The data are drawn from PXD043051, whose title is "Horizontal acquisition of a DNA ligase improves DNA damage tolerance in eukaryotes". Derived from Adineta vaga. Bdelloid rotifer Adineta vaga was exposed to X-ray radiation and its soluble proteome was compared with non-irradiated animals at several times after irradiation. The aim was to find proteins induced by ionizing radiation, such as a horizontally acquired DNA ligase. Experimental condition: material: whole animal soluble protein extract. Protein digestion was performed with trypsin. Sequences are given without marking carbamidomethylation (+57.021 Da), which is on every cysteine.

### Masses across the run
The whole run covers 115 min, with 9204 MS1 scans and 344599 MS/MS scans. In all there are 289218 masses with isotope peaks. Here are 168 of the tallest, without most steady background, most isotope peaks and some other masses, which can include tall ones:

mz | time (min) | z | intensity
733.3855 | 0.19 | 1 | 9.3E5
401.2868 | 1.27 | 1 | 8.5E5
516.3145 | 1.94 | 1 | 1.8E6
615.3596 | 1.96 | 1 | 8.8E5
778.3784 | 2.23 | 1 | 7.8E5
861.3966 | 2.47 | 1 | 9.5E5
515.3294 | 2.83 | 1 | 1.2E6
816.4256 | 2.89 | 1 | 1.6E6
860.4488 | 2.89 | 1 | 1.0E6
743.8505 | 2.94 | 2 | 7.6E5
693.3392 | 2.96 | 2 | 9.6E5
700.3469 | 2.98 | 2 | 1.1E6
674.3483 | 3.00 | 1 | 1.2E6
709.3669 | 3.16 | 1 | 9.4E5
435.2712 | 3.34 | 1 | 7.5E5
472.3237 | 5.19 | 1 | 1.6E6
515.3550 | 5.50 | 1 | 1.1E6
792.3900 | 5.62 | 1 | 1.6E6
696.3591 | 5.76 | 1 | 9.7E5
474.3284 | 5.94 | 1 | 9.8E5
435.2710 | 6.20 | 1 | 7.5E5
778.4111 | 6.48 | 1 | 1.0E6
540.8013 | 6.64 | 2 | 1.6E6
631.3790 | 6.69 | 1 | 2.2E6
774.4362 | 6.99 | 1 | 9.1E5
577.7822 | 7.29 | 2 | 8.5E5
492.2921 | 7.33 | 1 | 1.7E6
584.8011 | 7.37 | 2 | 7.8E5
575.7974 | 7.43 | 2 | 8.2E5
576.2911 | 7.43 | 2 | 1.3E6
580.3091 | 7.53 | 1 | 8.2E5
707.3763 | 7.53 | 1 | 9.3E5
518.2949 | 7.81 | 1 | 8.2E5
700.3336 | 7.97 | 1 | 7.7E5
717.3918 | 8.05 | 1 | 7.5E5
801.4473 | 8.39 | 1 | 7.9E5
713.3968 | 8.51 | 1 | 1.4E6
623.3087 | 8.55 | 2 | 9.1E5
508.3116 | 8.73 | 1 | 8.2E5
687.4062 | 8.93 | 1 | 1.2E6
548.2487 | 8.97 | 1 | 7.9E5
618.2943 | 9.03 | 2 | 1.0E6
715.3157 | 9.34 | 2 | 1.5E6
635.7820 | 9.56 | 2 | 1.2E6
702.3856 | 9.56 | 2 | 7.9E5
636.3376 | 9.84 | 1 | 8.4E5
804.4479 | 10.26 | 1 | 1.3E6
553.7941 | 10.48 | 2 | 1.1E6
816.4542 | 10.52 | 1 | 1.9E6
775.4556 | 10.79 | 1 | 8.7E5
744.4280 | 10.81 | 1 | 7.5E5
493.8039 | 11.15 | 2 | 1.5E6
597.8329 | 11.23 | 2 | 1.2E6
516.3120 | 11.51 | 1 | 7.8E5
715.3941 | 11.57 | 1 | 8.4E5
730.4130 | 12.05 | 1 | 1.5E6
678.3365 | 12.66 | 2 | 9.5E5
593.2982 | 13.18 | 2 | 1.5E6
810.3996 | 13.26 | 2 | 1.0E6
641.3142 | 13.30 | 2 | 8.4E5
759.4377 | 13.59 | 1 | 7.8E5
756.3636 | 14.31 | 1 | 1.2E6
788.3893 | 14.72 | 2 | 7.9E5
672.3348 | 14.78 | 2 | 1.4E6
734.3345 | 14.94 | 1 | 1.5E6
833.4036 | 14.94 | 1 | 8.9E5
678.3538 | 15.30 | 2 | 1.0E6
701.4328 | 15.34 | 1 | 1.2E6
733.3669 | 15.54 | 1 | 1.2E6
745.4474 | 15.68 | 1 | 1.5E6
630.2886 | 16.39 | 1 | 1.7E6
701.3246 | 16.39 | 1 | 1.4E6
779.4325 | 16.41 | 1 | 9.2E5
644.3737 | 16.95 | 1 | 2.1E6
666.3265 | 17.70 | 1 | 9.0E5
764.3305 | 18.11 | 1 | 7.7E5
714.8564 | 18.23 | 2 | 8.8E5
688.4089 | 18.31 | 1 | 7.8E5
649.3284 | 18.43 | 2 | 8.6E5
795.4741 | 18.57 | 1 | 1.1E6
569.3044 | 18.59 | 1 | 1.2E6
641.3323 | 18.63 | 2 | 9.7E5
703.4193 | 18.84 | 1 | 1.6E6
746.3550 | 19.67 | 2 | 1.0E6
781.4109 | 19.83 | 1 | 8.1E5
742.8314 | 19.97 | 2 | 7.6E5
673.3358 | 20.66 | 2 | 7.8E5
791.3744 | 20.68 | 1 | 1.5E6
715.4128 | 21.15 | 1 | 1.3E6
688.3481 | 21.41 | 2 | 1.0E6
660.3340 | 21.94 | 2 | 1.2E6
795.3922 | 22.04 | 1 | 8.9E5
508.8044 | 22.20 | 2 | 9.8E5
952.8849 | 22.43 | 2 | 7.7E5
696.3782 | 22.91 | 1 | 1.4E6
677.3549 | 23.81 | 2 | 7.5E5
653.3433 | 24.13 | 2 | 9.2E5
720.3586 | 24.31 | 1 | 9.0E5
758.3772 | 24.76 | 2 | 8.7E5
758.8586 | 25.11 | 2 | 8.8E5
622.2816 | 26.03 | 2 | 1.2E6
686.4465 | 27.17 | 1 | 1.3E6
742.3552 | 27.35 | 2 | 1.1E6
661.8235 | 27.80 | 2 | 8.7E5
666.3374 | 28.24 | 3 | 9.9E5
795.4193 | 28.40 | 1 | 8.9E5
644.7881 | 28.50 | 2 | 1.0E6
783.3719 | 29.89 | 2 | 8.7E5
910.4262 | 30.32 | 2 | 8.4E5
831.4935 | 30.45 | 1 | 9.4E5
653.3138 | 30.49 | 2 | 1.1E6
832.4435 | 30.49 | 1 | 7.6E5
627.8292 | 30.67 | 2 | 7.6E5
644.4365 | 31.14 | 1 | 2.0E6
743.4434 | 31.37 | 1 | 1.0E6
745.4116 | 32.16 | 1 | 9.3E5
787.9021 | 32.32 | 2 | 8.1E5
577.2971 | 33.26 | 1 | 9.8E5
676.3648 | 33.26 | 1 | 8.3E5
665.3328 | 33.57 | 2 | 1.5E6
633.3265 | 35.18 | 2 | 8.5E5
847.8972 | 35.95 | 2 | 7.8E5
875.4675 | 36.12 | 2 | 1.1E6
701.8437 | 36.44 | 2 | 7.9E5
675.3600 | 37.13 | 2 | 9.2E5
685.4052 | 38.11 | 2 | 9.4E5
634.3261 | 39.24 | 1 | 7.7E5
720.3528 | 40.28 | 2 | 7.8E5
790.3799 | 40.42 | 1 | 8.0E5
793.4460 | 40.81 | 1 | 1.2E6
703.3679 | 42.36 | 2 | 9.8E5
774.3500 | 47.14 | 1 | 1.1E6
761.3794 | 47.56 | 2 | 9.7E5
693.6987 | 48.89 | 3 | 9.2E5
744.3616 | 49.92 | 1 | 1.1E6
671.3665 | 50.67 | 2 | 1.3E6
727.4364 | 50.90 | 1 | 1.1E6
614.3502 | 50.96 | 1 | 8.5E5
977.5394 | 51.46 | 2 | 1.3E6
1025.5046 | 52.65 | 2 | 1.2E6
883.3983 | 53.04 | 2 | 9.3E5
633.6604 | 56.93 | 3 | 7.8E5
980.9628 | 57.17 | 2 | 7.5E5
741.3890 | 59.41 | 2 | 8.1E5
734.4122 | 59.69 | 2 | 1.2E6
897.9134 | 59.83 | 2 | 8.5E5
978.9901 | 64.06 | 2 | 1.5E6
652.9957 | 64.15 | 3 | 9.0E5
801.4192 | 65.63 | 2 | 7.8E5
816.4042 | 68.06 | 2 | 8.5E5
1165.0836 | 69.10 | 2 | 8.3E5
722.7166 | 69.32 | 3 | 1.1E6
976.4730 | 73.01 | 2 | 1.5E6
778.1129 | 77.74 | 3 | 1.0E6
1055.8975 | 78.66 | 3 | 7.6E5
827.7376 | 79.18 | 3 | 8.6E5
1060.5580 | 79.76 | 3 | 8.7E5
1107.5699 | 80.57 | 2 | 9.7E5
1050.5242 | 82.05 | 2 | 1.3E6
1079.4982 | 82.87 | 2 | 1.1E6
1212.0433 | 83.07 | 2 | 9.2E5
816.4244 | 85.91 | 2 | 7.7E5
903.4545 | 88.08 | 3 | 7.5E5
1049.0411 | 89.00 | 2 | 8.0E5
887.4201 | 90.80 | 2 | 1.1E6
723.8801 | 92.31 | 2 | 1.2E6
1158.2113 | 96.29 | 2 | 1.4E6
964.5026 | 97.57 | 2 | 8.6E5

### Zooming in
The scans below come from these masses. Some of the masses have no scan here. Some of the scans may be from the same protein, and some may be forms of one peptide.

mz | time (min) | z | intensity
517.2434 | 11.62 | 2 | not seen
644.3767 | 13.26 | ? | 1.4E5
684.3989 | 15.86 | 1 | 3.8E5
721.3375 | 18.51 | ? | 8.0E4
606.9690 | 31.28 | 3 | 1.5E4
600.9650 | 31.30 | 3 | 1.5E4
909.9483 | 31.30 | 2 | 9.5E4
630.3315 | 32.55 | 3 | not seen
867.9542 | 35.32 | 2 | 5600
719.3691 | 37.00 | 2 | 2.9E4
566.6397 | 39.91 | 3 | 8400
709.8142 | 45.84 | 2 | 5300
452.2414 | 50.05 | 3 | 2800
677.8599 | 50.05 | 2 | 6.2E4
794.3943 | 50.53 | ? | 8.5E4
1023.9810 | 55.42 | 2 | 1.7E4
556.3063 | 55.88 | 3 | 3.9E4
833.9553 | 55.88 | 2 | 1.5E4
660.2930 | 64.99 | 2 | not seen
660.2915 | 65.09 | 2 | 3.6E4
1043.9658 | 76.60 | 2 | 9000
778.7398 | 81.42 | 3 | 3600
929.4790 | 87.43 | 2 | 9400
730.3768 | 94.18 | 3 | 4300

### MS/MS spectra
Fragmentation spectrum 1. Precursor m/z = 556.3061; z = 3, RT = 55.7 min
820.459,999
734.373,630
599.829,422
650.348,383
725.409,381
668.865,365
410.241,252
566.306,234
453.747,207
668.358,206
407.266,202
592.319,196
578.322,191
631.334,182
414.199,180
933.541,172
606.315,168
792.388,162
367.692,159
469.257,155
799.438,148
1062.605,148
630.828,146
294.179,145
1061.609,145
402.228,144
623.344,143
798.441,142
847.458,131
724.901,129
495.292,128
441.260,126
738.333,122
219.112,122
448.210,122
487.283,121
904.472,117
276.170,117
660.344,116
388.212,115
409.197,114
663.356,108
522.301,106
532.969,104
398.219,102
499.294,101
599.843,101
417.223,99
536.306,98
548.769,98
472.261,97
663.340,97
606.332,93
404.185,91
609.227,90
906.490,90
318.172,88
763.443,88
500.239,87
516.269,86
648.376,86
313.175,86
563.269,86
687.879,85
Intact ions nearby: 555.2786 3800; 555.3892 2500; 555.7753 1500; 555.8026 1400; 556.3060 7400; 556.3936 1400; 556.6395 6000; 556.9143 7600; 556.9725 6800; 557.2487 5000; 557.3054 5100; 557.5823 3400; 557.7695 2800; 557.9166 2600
Assignment: none found

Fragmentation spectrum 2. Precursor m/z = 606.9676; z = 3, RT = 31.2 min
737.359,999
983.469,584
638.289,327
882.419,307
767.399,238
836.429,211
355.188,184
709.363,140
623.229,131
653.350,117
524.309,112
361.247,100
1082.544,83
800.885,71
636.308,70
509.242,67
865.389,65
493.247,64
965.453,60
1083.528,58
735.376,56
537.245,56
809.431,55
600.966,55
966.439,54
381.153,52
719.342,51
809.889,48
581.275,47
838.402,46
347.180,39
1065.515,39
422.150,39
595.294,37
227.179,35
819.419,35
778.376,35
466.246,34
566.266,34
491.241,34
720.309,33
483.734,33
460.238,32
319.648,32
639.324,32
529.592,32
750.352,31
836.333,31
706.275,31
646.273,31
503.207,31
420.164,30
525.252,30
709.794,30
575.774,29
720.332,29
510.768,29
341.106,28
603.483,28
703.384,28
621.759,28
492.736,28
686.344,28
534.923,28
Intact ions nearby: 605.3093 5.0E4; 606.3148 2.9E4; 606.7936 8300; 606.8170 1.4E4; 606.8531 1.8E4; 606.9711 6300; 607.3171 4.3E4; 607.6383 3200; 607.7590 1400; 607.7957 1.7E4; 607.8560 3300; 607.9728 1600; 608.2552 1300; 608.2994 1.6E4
Assignment: TVQHDGVVTDNEYLTK
Posterior probability: 0.99
Peak assignments: b6 2+ at 319.648, y3 at 361.247, int QHD at 381.153, b9-H2O 2+ at 460.238, b4 at 466.246, y4 at 524.309, b5 at 581.275, precursor-H2O 3+ at 600.966, b6 at 638.289, y5 at 653.350, a7 at 709.363, b7-H2O at 719.342, b7-NH3 at 720.332, b7 at 737.359, y6 at 767.399, y14-H2O 2+ at 800.885, y14 2+ at 809.889, b8 at 836.429, y7-NH3 at 865.389, y7 at 882.419, y8-H2O at 965.453, y8-NH3 at 966.439, y8 at 983.469, y9-NH3 at 1065.515, y9 at 1082.544

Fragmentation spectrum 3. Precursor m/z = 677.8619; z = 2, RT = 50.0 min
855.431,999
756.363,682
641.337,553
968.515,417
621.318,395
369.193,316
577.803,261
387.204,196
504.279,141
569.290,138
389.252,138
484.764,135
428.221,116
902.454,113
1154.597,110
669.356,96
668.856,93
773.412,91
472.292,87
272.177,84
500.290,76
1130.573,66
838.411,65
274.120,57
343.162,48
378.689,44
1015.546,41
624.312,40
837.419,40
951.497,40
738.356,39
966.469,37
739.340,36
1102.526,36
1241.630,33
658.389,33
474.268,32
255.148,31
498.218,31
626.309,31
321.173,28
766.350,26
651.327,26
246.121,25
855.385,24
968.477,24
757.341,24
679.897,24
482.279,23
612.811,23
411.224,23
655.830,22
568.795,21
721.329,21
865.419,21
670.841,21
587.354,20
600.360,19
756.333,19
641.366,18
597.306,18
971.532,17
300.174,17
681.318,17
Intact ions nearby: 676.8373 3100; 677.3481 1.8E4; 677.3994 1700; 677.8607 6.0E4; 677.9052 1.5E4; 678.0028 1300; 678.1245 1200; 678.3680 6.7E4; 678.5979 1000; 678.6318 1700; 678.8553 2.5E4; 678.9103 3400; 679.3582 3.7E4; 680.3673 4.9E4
Assignment: LSWLVDHDTLR
Posterior probability: 0.99
Peak assignments: int WL-CO at 272.177, int SW at 274.120, int WL at 300.174, y5 2+ at 321.173, b3-H2O at 369.193, y6 2+ at 378.689, b3 at 387.204, y3 at 389.252, y7 2+ at 428.221, a4 at 472.292, b4-H2O at 482.279, y8 2+ at 484.764, b4 at 500.290, y4 at 504.279, y9-H2O 2+ at 568.795, y9-NH3 2+ at 569.290, y9 2+ at 577.803, y10-NH3 2+ at 612.811, y10 2+ at 621.318, y5-NH3 at 624.312, y5 at 641.337, precursor-H2O 2+ at 668.856, precursor-H2O 2+ iso1 at 669.356, y6-H2O at 738.356, y6-NH3 at 739.340, y6 at 756.363, y7-H2O at 837.419, y7-NH3 at 838.411, y7 at 855.431, y8-NH3 at 951.497, b8 at 966.469, y8 at 968.515, y9 at 1154.597, y10 at 1241.630

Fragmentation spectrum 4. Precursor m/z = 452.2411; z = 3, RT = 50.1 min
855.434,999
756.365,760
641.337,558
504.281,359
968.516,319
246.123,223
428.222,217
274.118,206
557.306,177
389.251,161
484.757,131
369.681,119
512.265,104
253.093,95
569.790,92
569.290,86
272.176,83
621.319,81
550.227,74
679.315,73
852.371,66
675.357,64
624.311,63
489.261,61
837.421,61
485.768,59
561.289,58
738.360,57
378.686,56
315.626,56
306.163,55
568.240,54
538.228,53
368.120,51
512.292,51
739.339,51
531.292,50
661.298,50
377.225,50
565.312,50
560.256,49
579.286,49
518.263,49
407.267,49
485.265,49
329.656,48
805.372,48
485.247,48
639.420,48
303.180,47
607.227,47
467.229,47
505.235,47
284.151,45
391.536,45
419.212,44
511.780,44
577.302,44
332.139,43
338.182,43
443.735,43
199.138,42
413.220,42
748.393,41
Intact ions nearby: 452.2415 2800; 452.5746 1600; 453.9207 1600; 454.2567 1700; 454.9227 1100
Same neutral mass as scan 3, at another charge and at about the same time. Recurring here: scan 3's y4, y5, y6, y6 2+, y7, y7 2+, y8 and y10 2+.
Assignment: LSWLVDHDTLR
Posterior probability: 0.99
Peak assignments: int SW-CO at 246.123, int DH at 253.093, int SW at 274.118, int DHD at 368.120, y6-H2O 2+ at 369.681, y6 2+ at 378.686, y3 at 389.251, y7-H2O 2+ at 419.212, y7 2+ at 428.222, int HDTL at 467.229, y4 at 504.281, y9-NH3 2+ at 569.290, y9-NH3 2+ iso1 at 569.790, y10 2+ at 621.319, y5-NH3 at 624.311, y5 at 641.337, y6-H2O at 738.360, y6-NH3 at 739.339, y6 at 756.365, y7-H2O at 837.421, y7 at 855.434, y8 at 968.516

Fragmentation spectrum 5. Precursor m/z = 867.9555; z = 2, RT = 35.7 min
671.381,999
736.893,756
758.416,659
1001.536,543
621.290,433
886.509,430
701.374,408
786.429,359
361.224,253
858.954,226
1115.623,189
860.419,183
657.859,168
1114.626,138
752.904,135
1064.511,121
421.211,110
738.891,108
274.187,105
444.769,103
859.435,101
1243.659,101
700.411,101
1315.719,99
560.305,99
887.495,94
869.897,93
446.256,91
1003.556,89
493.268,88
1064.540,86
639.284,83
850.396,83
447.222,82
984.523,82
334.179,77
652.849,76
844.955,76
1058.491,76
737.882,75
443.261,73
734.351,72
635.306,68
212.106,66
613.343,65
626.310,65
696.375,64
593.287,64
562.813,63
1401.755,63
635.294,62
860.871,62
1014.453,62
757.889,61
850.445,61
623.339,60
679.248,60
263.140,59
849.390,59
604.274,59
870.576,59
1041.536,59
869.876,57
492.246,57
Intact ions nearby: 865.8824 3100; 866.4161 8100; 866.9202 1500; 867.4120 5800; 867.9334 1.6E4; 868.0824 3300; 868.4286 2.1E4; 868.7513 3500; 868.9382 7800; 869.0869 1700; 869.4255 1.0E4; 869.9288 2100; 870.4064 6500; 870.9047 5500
Assignment: no confident match

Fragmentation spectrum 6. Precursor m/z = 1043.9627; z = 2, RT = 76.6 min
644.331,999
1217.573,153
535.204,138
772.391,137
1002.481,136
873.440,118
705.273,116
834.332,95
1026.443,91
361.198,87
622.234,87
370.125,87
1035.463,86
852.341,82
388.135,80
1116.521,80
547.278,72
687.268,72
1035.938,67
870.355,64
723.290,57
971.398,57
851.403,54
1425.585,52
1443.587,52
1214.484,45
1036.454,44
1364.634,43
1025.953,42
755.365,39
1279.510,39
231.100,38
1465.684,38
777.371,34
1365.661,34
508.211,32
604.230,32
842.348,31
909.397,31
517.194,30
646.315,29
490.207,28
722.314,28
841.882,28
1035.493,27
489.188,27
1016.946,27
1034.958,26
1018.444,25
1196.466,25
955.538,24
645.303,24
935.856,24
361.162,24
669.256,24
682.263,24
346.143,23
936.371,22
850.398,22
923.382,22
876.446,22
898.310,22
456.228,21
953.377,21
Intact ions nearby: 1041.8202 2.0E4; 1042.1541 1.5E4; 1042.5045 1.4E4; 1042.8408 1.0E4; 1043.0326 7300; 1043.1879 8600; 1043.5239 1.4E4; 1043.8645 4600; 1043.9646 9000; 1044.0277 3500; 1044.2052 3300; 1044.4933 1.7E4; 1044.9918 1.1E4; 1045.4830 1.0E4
Assignment: EEEFSTFTNETQPWWR
Posterior probability: 0.99
Peak assignments: a2 at 231.100, y2 at 361.198, b3-H2O at 370.125, b3 at 388.135, b4-H2O at 517.194, b4 at 535.204, y3 at 547.278, b5-H2O at 604.230, b5 at 622.234, y4 at 644.331, b6-H2O at 705.273, b6 at 723.290, y5-NH3 at 755.365, y5 at 772.391, y13-NH3 2+ at 841.882, y13 2+ at 850.398, b7-H2O at 852.341, b7 at 870.355, y6 at 873.440, b8-H2O at 953.377, b8 at 971.398, y7 at 1002.481, precursor-H2O 2+ at 1034.958, y8 at 1116.521, b10-H2O at 1196.466, b10 at 1214.484, y9 at 1217.573, y10 at 1364.634, b12-H2O at 1425.585, b12 at 1443.587, y11 at 1465.684

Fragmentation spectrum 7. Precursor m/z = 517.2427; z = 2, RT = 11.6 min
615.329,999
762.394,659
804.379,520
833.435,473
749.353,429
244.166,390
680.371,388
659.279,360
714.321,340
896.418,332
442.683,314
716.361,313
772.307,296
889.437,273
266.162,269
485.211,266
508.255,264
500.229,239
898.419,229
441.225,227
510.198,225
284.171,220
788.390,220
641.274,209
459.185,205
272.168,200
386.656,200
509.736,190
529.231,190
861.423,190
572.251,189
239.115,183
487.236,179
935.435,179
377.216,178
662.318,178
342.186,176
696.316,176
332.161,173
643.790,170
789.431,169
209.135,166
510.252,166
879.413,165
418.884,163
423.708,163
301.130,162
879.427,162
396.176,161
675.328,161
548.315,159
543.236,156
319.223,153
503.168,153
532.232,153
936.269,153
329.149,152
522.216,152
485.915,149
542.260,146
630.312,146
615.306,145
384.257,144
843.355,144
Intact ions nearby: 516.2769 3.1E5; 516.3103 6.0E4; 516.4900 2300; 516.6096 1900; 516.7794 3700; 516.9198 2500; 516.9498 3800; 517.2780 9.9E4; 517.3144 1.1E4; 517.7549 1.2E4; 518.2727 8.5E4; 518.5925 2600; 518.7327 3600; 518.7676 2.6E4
Assignment: HFEASSMPK
Posterior probability: 0.99
Peak assignments: y2 at 244.166, b7-H2O 2+ at 386.656, b4 at 485.211, b5 at 572.251, b6-H2O at 641.274, b6 at 659.279, y7 at 749.353, b7-H2O at 772.307, y8 at 896.418

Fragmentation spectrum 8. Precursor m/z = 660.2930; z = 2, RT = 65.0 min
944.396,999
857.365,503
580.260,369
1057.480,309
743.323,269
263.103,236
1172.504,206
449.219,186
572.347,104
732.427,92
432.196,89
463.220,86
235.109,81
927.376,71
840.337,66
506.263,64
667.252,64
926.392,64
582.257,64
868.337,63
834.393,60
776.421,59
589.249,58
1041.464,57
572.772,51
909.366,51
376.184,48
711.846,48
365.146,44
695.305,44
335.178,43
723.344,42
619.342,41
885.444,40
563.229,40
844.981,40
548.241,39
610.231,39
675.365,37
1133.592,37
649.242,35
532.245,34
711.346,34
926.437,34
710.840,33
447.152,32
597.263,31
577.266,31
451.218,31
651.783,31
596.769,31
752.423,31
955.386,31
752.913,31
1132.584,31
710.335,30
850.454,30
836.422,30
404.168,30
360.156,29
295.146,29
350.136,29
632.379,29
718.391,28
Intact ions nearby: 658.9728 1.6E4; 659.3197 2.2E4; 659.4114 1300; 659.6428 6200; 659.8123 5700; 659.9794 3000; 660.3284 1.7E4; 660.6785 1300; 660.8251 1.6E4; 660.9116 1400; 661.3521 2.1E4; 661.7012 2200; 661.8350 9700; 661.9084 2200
Assignment: FDISNYMNGMK
Posterior probability: 0.75
Not ruled out: something unlisted - 0.25
Peak assignments: a2 at 235.109, b2 at 263.103, y3 at 335.178, int SNY at 365.146, b3 at 376.184, y4-NH3 at 432.196, y4 at 449.219, b4 at 463.220, y5-NH3 at 563.229, b5 at 577.266, y5 at 580.260, precursor-NH3 2+ at 651.783, y6 at 743.323, y7-NH3 at 840.337, y7 at 857.365, y8-H2O at 926.392, y8-NH3 at 927.376, y8 at 944.396, y9 at 1057.480, y10 at 1172.504

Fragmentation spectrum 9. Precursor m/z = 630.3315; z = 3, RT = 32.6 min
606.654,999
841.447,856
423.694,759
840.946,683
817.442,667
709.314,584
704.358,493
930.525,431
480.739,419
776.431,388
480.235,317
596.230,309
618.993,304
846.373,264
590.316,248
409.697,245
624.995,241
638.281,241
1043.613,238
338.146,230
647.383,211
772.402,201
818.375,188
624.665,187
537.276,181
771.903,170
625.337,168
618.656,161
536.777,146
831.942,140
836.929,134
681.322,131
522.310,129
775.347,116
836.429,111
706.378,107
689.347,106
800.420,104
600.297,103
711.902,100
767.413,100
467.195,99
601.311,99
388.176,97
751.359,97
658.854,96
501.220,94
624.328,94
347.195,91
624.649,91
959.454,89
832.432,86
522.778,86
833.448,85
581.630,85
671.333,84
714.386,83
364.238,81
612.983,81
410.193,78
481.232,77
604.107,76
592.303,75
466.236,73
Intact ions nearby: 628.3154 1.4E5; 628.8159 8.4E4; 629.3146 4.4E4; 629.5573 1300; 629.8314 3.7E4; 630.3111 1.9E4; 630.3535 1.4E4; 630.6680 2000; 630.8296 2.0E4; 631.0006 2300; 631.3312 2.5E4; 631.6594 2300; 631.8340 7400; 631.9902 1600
Assignment: no peptide assigned

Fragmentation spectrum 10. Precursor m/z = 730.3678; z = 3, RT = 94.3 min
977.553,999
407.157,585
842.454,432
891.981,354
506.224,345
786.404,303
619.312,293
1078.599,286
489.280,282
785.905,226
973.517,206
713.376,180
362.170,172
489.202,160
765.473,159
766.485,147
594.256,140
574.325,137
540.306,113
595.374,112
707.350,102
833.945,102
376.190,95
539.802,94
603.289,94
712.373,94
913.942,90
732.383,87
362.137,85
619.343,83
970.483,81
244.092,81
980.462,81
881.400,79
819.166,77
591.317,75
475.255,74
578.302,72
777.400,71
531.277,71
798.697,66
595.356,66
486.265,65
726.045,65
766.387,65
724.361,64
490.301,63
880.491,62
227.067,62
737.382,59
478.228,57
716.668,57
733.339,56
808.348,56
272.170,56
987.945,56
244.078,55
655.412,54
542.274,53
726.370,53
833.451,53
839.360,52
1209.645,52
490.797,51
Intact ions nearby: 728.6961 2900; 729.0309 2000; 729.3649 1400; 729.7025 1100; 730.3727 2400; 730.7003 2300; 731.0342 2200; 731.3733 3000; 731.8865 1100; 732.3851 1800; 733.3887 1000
Assignment: DQYVIFDVMTPDGLGIHLR
Posterior probability: 0.90
Peak assignments: b2-NH3 at 227.067, b2 at 244.092, int FDV at 362.170, b3 at 407.157, int VIFD at 475.255, a4 at 478.228, b4-NH3 at 489.202, y9 2+ at 489.280, b4 at 506.224, y10 2+ at 539.802, y10 2+ iso1 at 540.306, a5 at 591.317, y5 at 595.374, b5 at 619.312, y13 2+ at 712.373, precursor-H2O 3+ at 724.361, y7 at 765.473, b6 at 766.387, y14-NH3 2+ at 777.400, y14 2+ at 785.905, y14 2+ iso1 at 786.404, y15-H2O 2+ at 833.451, y15-NH3 2+ at 833.945, y15 2+ at 842.454, y8 at 880.491, b7 at 881.400, y16 2+ at 891.981, y17 2+ at 973.517, y9 at 977.553, b8 at 980.462, y10 at 1078.599, y11 at 1209.645

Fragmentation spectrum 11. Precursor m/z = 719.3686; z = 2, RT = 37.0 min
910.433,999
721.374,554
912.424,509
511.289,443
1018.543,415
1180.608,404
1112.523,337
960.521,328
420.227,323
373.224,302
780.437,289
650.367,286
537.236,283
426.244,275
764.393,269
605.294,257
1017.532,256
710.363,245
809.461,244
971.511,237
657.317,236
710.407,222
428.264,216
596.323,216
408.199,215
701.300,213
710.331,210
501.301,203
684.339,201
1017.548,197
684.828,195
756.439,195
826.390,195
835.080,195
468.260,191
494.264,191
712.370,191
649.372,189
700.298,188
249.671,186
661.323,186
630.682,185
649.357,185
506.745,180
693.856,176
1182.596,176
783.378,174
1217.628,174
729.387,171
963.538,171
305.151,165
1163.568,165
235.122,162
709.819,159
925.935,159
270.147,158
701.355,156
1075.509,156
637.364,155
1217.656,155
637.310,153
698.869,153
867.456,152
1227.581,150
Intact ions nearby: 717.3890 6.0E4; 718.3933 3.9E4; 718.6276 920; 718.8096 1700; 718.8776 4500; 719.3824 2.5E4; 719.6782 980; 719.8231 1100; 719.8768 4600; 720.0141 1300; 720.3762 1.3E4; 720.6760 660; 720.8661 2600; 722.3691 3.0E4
Assignment: no confident match
Part of the spectrum fits: KQYGPVDLYPTR [z=2] - b3 at 420.227, y6 at 764.393, y8 at 960.521, y9 at 1017.532, y10 at 1180.608

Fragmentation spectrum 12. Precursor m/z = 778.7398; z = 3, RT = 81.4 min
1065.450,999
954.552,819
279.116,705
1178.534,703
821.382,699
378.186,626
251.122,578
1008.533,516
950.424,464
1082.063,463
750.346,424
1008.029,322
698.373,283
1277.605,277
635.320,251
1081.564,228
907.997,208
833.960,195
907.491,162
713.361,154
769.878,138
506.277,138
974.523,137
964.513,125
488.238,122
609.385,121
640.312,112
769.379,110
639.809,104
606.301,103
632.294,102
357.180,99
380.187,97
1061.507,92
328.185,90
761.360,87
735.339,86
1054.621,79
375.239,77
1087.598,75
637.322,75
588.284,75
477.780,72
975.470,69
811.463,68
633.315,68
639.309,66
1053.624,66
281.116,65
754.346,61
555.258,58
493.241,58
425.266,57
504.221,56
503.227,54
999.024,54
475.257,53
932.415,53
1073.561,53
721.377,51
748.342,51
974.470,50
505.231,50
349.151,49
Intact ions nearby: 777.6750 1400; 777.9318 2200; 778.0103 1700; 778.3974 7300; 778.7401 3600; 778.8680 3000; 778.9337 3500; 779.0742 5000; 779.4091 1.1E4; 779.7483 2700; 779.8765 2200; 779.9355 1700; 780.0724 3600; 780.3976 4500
Assignment: TAFSNFIFVEHSPTFGILHR(me)
Posterior probability: 0.30
Not ruled out: something unlisted - 0.70
Peak assignments: y8 2+ at 477.780, b5-H2O at 503.227, y5 at 609.385, y18 3+ at 721.377, y14 2+ at 833.960, y15 2+ at 907.491, y15 2+ iso1 at 907.997, y8 at 954.552, y16 2+ at 964.513, y17-H2O 2+ at 999.024, y17 2+ at 1008.029, y17 2+ iso1 at 1008.533, y18 2+ at 1081.564, y18 2+ iso1 at 1082.063

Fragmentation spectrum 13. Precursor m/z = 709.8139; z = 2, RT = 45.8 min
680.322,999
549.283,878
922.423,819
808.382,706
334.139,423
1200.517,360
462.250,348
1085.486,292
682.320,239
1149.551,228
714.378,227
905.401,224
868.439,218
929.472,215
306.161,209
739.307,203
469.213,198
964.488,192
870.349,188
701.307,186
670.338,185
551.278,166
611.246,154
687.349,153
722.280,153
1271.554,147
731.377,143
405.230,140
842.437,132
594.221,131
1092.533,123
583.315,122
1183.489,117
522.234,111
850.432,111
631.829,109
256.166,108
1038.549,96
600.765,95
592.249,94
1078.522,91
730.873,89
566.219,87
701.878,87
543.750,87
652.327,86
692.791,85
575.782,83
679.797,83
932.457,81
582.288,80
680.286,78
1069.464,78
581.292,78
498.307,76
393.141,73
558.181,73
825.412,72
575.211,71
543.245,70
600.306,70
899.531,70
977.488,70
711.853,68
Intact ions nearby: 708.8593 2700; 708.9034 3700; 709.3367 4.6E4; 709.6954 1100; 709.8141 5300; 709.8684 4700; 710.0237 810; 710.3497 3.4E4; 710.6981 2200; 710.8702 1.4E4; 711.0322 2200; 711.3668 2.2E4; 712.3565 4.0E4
Assignment: FADYNQMSGVMR
Posterior probability: 0.99
Peak assignments: y2 at 306.161, b3 at 334.139, int DYN at 393.141, y3 at 405.230, y4 at 462.250, y9 2+ at 543.245, y9 2+ iso1 at 543.750, y5 at 549.283, y10-NH3 2+ at 592.249, b5-NH3 at 594.221, y10 2+ at 600.765, b5 at 611.246, y6 at 680.322, precursor-NH3 2+ at 701.307, b6-NH3 at 722.280, b6 at 739.307, y7 at 808.382, b7 at 870.349, y8-NH3 at 905.401, y8 at 922.423, y9 at 1085.486, y10-NH3 at 1183.489, y10 at 1200.517, y11 at 1271.554

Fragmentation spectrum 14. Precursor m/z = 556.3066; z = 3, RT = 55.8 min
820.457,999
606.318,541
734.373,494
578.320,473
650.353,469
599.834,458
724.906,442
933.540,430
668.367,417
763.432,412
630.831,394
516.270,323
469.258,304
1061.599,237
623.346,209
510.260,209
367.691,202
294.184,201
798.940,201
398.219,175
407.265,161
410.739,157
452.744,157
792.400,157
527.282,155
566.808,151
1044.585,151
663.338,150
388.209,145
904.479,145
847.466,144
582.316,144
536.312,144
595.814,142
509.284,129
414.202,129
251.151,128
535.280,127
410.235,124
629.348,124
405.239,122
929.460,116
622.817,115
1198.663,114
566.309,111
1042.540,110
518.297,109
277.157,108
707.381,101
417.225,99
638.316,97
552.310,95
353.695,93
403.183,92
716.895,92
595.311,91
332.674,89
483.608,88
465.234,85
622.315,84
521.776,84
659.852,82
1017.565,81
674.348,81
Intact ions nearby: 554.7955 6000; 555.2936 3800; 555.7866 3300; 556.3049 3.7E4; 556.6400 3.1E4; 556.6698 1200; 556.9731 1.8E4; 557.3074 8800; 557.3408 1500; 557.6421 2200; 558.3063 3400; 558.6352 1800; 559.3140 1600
Assignment: no confident match

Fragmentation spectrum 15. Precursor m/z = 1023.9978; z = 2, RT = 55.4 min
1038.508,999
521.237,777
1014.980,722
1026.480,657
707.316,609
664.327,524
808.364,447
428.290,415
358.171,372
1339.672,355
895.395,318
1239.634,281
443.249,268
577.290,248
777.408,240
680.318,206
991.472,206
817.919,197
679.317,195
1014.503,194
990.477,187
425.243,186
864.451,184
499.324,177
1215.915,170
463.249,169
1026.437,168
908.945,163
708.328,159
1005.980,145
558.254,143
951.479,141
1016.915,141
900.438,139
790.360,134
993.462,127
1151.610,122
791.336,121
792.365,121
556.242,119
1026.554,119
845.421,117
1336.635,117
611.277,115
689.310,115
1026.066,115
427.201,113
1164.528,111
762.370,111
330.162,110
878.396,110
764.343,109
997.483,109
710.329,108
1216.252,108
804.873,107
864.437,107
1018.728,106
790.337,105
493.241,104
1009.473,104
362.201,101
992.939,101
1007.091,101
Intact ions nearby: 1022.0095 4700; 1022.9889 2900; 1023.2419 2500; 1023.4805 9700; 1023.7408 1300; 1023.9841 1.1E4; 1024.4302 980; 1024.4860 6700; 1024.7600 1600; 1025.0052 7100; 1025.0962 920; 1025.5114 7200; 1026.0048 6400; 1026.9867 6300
Assignment: TQQYWTSISSSISNTTNK at M+1
Posterior probability: 0.99
Peak assignments: b3 at 358.171, y3 at 362.201, y4 at 463.249, a4 at 493.241, b4 at 521.237, y5 at 577.290, y6 at 664.327, a5 at 679.317, a5 iso1 at 680.318, b5-H2O at 689.310, b5 at 707.316, y7 at 777.408, b6-H2O at 790.360, b6-NH3 at 791.336, b6 at 808.364, y8 at 864.437, b7 at 895.395, y16-NH3 2+ at 900.438, y16 2+ at 908.945, y9 at 951.479, b8-H2O at 990.477, b8-H2O iso1 at 991.472, precursor-H2O 2+ at 1014.503, precursor-NH3 2+ at 1014.980, y10 at 1038.508, y11 at 1151.610, b10-H2O at 1164.528, y13 at 1339.672

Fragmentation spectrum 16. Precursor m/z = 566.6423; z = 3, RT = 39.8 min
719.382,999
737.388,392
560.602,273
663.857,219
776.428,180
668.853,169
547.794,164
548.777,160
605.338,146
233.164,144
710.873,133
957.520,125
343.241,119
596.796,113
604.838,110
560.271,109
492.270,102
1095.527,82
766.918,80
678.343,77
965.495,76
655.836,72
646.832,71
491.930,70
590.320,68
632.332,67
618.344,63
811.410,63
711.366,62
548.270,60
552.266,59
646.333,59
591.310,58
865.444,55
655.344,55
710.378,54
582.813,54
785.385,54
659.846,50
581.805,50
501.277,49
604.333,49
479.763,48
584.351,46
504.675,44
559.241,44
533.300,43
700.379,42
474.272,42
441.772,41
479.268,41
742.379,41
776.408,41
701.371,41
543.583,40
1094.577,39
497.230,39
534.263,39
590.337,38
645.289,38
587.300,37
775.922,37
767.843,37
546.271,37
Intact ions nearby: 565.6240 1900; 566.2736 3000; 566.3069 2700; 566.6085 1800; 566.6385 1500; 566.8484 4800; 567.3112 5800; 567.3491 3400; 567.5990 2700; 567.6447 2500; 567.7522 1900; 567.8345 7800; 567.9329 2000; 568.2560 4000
Assignment: FITELHTRPEMPVK
Posterior probability: 0.99
Peak assignments: a2 at 233.164, y3 at 343.241, y4 at 474.272, y8 2+ at 479.268, int HTRP at 492.270, y9 2+ at 547.794, b5 at 604.333, y11-H2O 2+ at 659.846, y11 2+ at 668.853, b11 2+ at 678.343, y6 at 700.379, y12-H2O 2+ at 710.378, y12-NH3 2+ at 710.873, y12 2+ at 719.382, y13-H2O 2+ at 766.918, y13 2+ at 775.922, b13 2+ at 776.408, y8 at 957.520, y9 at 1094.577

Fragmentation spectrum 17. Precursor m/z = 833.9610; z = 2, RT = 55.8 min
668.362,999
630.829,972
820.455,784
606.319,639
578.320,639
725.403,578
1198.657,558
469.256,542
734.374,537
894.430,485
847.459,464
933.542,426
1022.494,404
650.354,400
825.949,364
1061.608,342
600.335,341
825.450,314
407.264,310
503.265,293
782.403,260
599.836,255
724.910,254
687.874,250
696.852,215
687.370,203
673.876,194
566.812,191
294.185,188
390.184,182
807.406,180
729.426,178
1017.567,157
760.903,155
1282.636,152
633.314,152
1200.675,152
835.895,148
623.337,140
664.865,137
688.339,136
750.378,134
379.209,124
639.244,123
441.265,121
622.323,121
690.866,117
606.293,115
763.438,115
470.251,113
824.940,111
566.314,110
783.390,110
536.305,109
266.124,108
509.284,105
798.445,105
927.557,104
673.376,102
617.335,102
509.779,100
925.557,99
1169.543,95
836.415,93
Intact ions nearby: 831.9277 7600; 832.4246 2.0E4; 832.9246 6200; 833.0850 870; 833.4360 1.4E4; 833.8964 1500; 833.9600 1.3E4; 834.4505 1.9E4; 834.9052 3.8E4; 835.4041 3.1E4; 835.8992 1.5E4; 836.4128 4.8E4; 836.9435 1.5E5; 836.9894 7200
Assignment: no reliable match

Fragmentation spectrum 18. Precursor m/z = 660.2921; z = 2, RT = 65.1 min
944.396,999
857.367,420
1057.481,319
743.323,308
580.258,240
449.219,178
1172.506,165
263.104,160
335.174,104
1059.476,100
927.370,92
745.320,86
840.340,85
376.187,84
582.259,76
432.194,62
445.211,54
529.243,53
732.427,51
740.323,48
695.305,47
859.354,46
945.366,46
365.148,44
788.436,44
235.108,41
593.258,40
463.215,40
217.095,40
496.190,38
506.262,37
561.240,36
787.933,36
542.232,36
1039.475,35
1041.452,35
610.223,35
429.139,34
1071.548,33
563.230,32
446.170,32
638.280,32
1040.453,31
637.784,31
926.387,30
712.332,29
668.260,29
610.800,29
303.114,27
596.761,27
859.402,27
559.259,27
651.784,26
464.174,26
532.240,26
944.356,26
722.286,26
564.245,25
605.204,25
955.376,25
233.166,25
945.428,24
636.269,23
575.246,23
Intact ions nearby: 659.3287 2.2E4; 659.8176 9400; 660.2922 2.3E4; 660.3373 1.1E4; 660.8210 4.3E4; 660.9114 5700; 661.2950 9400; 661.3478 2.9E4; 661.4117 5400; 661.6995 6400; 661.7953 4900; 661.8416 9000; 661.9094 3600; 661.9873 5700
Assignment: FDISNYMNGMK
Posterior probability: 0.75
Not ruled out: something unlisted - 0.25
Peak assignments: a2 at 235.108, b2 at 263.104, int MNG at 303.114, y3 at 335.174, int SNY at 365.148, b3 at 376.187, y4-NH3 at 432.194, b4-H2O at 445.211, y4 at 449.219, b4 at 463.215, y9 2+ at 529.243, y5-NH3 at 563.230, y5 at 580.258, precursor-NH3 2+ at 651.784, a6 at 712.332, b6 at 740.323, y6 at 743.323, y7-NH3 at 840.340, y7 at 857.367, y8-H2O at 926.387, y8-NH3 at 927.370, y8 at 944.396, y9-H2O at 1039.475, y9-NH3 at 1040.453, y9-NH3 iso1 at 1041.452, y9 at 1057.481, y10 at 1172.506

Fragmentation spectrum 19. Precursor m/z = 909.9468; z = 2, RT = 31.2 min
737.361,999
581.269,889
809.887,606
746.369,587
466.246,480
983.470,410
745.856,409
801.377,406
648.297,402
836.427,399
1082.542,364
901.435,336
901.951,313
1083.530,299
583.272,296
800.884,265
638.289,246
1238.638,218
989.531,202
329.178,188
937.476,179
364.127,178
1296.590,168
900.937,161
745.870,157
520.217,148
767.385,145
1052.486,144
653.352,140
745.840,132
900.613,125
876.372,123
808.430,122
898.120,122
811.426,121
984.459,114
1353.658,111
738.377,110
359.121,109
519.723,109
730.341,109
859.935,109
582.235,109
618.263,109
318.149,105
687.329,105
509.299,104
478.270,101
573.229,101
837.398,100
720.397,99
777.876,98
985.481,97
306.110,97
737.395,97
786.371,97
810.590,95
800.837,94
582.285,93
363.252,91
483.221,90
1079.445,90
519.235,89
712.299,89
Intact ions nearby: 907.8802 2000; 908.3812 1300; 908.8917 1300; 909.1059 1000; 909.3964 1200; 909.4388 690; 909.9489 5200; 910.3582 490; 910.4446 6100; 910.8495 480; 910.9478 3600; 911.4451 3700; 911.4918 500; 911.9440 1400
The same neutral mass as scan 2, at another charge and at about the same time. Shared peaks include scan 2's b6, b7, b8, y5, y6, y8, y9 and y14 2+.
Assignment: TVQHDGVVTDNEYLTK
Posterior probability: 0.99
Peak assignments: b3 at 329.178, int DNE at 359.121, b4 at 466.246, b5 at 581.269, b6 at 638.289, b12 2+ at 648.297, y5 at 653.352, b7 at 737.361, y13 2+ at 745.856, y6 at 767.385, b14 2+ at 786.371, y14-H2O 2+ at 800.884, y14-NH3 2+ at 801.377, a8 at 808.430, y14 2+ at 809.887, b8 at 836.427, precursor-H2O 2+ at 900.937, precursor-NH3 2+ at 901.435, b9 at 937.476, y8 at 983.470, b10 at 1052.486, y9 at 1082.542, y11 at 1238.638, y12 at 1353.658

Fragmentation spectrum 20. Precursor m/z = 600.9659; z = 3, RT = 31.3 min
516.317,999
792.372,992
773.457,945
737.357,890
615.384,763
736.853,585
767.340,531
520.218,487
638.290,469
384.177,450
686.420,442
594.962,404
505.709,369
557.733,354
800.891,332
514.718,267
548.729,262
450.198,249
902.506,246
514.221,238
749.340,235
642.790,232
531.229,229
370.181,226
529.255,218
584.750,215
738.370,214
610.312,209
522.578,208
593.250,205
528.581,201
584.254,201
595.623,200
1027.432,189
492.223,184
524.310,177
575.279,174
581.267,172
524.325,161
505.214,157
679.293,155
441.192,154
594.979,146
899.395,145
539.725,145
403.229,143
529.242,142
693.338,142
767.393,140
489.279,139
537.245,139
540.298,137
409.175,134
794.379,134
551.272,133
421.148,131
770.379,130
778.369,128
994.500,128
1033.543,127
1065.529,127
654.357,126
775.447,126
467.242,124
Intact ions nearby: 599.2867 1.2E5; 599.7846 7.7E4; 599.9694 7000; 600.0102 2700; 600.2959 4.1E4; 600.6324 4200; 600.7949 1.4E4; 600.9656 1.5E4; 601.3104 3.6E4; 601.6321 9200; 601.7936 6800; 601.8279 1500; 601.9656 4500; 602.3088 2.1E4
Assignment: TVQHDGVVT(-h2o)DNEYLTK
Posterior probability: 0.25
Not ruled out: TVQHDGVVTD(-h2o)NEYLTK - 0.15; something unlisted - 0.60
Peak assignments for the first candidate: y4 at 524.310, b5 at 581.267, precursor-H2O 3+ at 594.962, b6 at 638.290, y13 2+ at 736.853, b7 at 737.357, y6 at 767.393, y14-NH3 2+ at 792.372, y14 2+ at 800.891

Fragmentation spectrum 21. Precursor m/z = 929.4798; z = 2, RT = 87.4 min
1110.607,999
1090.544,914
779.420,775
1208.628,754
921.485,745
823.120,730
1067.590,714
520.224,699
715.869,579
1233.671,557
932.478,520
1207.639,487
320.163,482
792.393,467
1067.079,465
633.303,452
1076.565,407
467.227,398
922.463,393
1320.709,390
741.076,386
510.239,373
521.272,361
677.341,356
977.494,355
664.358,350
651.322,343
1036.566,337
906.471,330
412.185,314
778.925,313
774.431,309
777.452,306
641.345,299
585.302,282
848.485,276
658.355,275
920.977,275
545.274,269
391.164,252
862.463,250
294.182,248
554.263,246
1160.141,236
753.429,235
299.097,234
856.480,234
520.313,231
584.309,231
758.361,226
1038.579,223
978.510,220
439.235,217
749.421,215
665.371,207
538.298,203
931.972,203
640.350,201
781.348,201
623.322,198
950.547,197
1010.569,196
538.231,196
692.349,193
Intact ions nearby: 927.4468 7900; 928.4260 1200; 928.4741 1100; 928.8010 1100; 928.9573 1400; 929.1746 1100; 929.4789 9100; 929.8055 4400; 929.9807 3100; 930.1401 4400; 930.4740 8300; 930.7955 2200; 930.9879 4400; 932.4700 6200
Assignment: unidentified

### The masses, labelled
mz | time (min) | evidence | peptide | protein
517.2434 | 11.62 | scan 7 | HFEASSMPK | E3 ubiquitin-protein ligase (A0A816CEY5)
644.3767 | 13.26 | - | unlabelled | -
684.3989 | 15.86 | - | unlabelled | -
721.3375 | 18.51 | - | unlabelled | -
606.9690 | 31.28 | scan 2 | TVQHDGVVTDNEYLTK | Uncharacterized protein (A0A816DCQ5)
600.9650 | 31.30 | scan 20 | TVQHDGVVT(-h2o)DNEYLTK (only a guess) | Uncharacterized protein (A0A816DCQ5), if the peptide is right
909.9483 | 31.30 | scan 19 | TVQHDGVVTDNEYLTK | Uncharacterized protein (A0A816DCQ5)
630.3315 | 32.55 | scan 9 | unlabelled | -
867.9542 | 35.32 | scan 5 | unlabelled | -
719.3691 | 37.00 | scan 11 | unlabelled | -
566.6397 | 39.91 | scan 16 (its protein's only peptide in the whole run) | FITELHTRPEMPVK | Rab3 GTPase-activating protein catalytic subunit (A0A813RI75) (rests on one peptide)
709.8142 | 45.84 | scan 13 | FADYNQMSGVMR | Uncharacterized protein (A0A815VYZ0)
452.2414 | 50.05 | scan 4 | LSWLVDHDTLR | Uncharacterized protein (A0A816DCQ5)
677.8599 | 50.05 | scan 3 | LSWLVDHDTLR | Uncharacterized protein (A0A816DCQ5)
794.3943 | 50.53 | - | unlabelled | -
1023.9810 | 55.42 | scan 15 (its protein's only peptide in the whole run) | TQQYWTSISSSISNTTNK at M+1 | Rab3 GTPase-activating protein catalytic subunit (A0A813RI75) (rests on one peptide)
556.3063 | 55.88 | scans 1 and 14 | unlabelled | -
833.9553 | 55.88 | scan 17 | unlabelled | -
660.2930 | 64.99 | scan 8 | FDISNYMNGMK (uncertain) | -
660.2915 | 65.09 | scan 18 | FDISNYMNGMK (uncertain) | -
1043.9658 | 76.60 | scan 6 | EEEFSTFTNETQPWWR | Uncharacterized protein (A0A815VYZ0)
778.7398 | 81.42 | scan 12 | TAFSNFIFVEHSPTFGILHR(me) (only a guess) | E3 ubiquitin-protein ligase (A0A816CEY5), if the peptide is right
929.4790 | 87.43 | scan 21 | unlabelled | -
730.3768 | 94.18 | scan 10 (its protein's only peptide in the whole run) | DQYVIFDVMTPDGLGIHLR | G domain-containing protein (A0A814PMZ7) (rests on one peptide)

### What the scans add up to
- Scans 2, 3, 4 and 19: 2 peptides of Uncharacterized protein (EDS130_LOCUS33026, A0A816DCQ5, Adineta ricciae). These scans cover residues 48-58 and 202-217 of its 239 residues. Scan 20 may belong here too.
- Scans 6 and 13: 2 peptides of Uncharacterized protein (XAT740_LOCUS42044, A0A815VYZ0, Adineta ricciae). These scans cover residues 49-64 and 91-102 of its 127 residues.
- Scans 15 and 16: 2 peptides of Rab3 GTPase-activating protein catalytic subunit (EDS130_LOCUS3843, A0A813RI75, Adineta ricciae). These scans cover residues 385-402 and 829-842 of its 930 residues.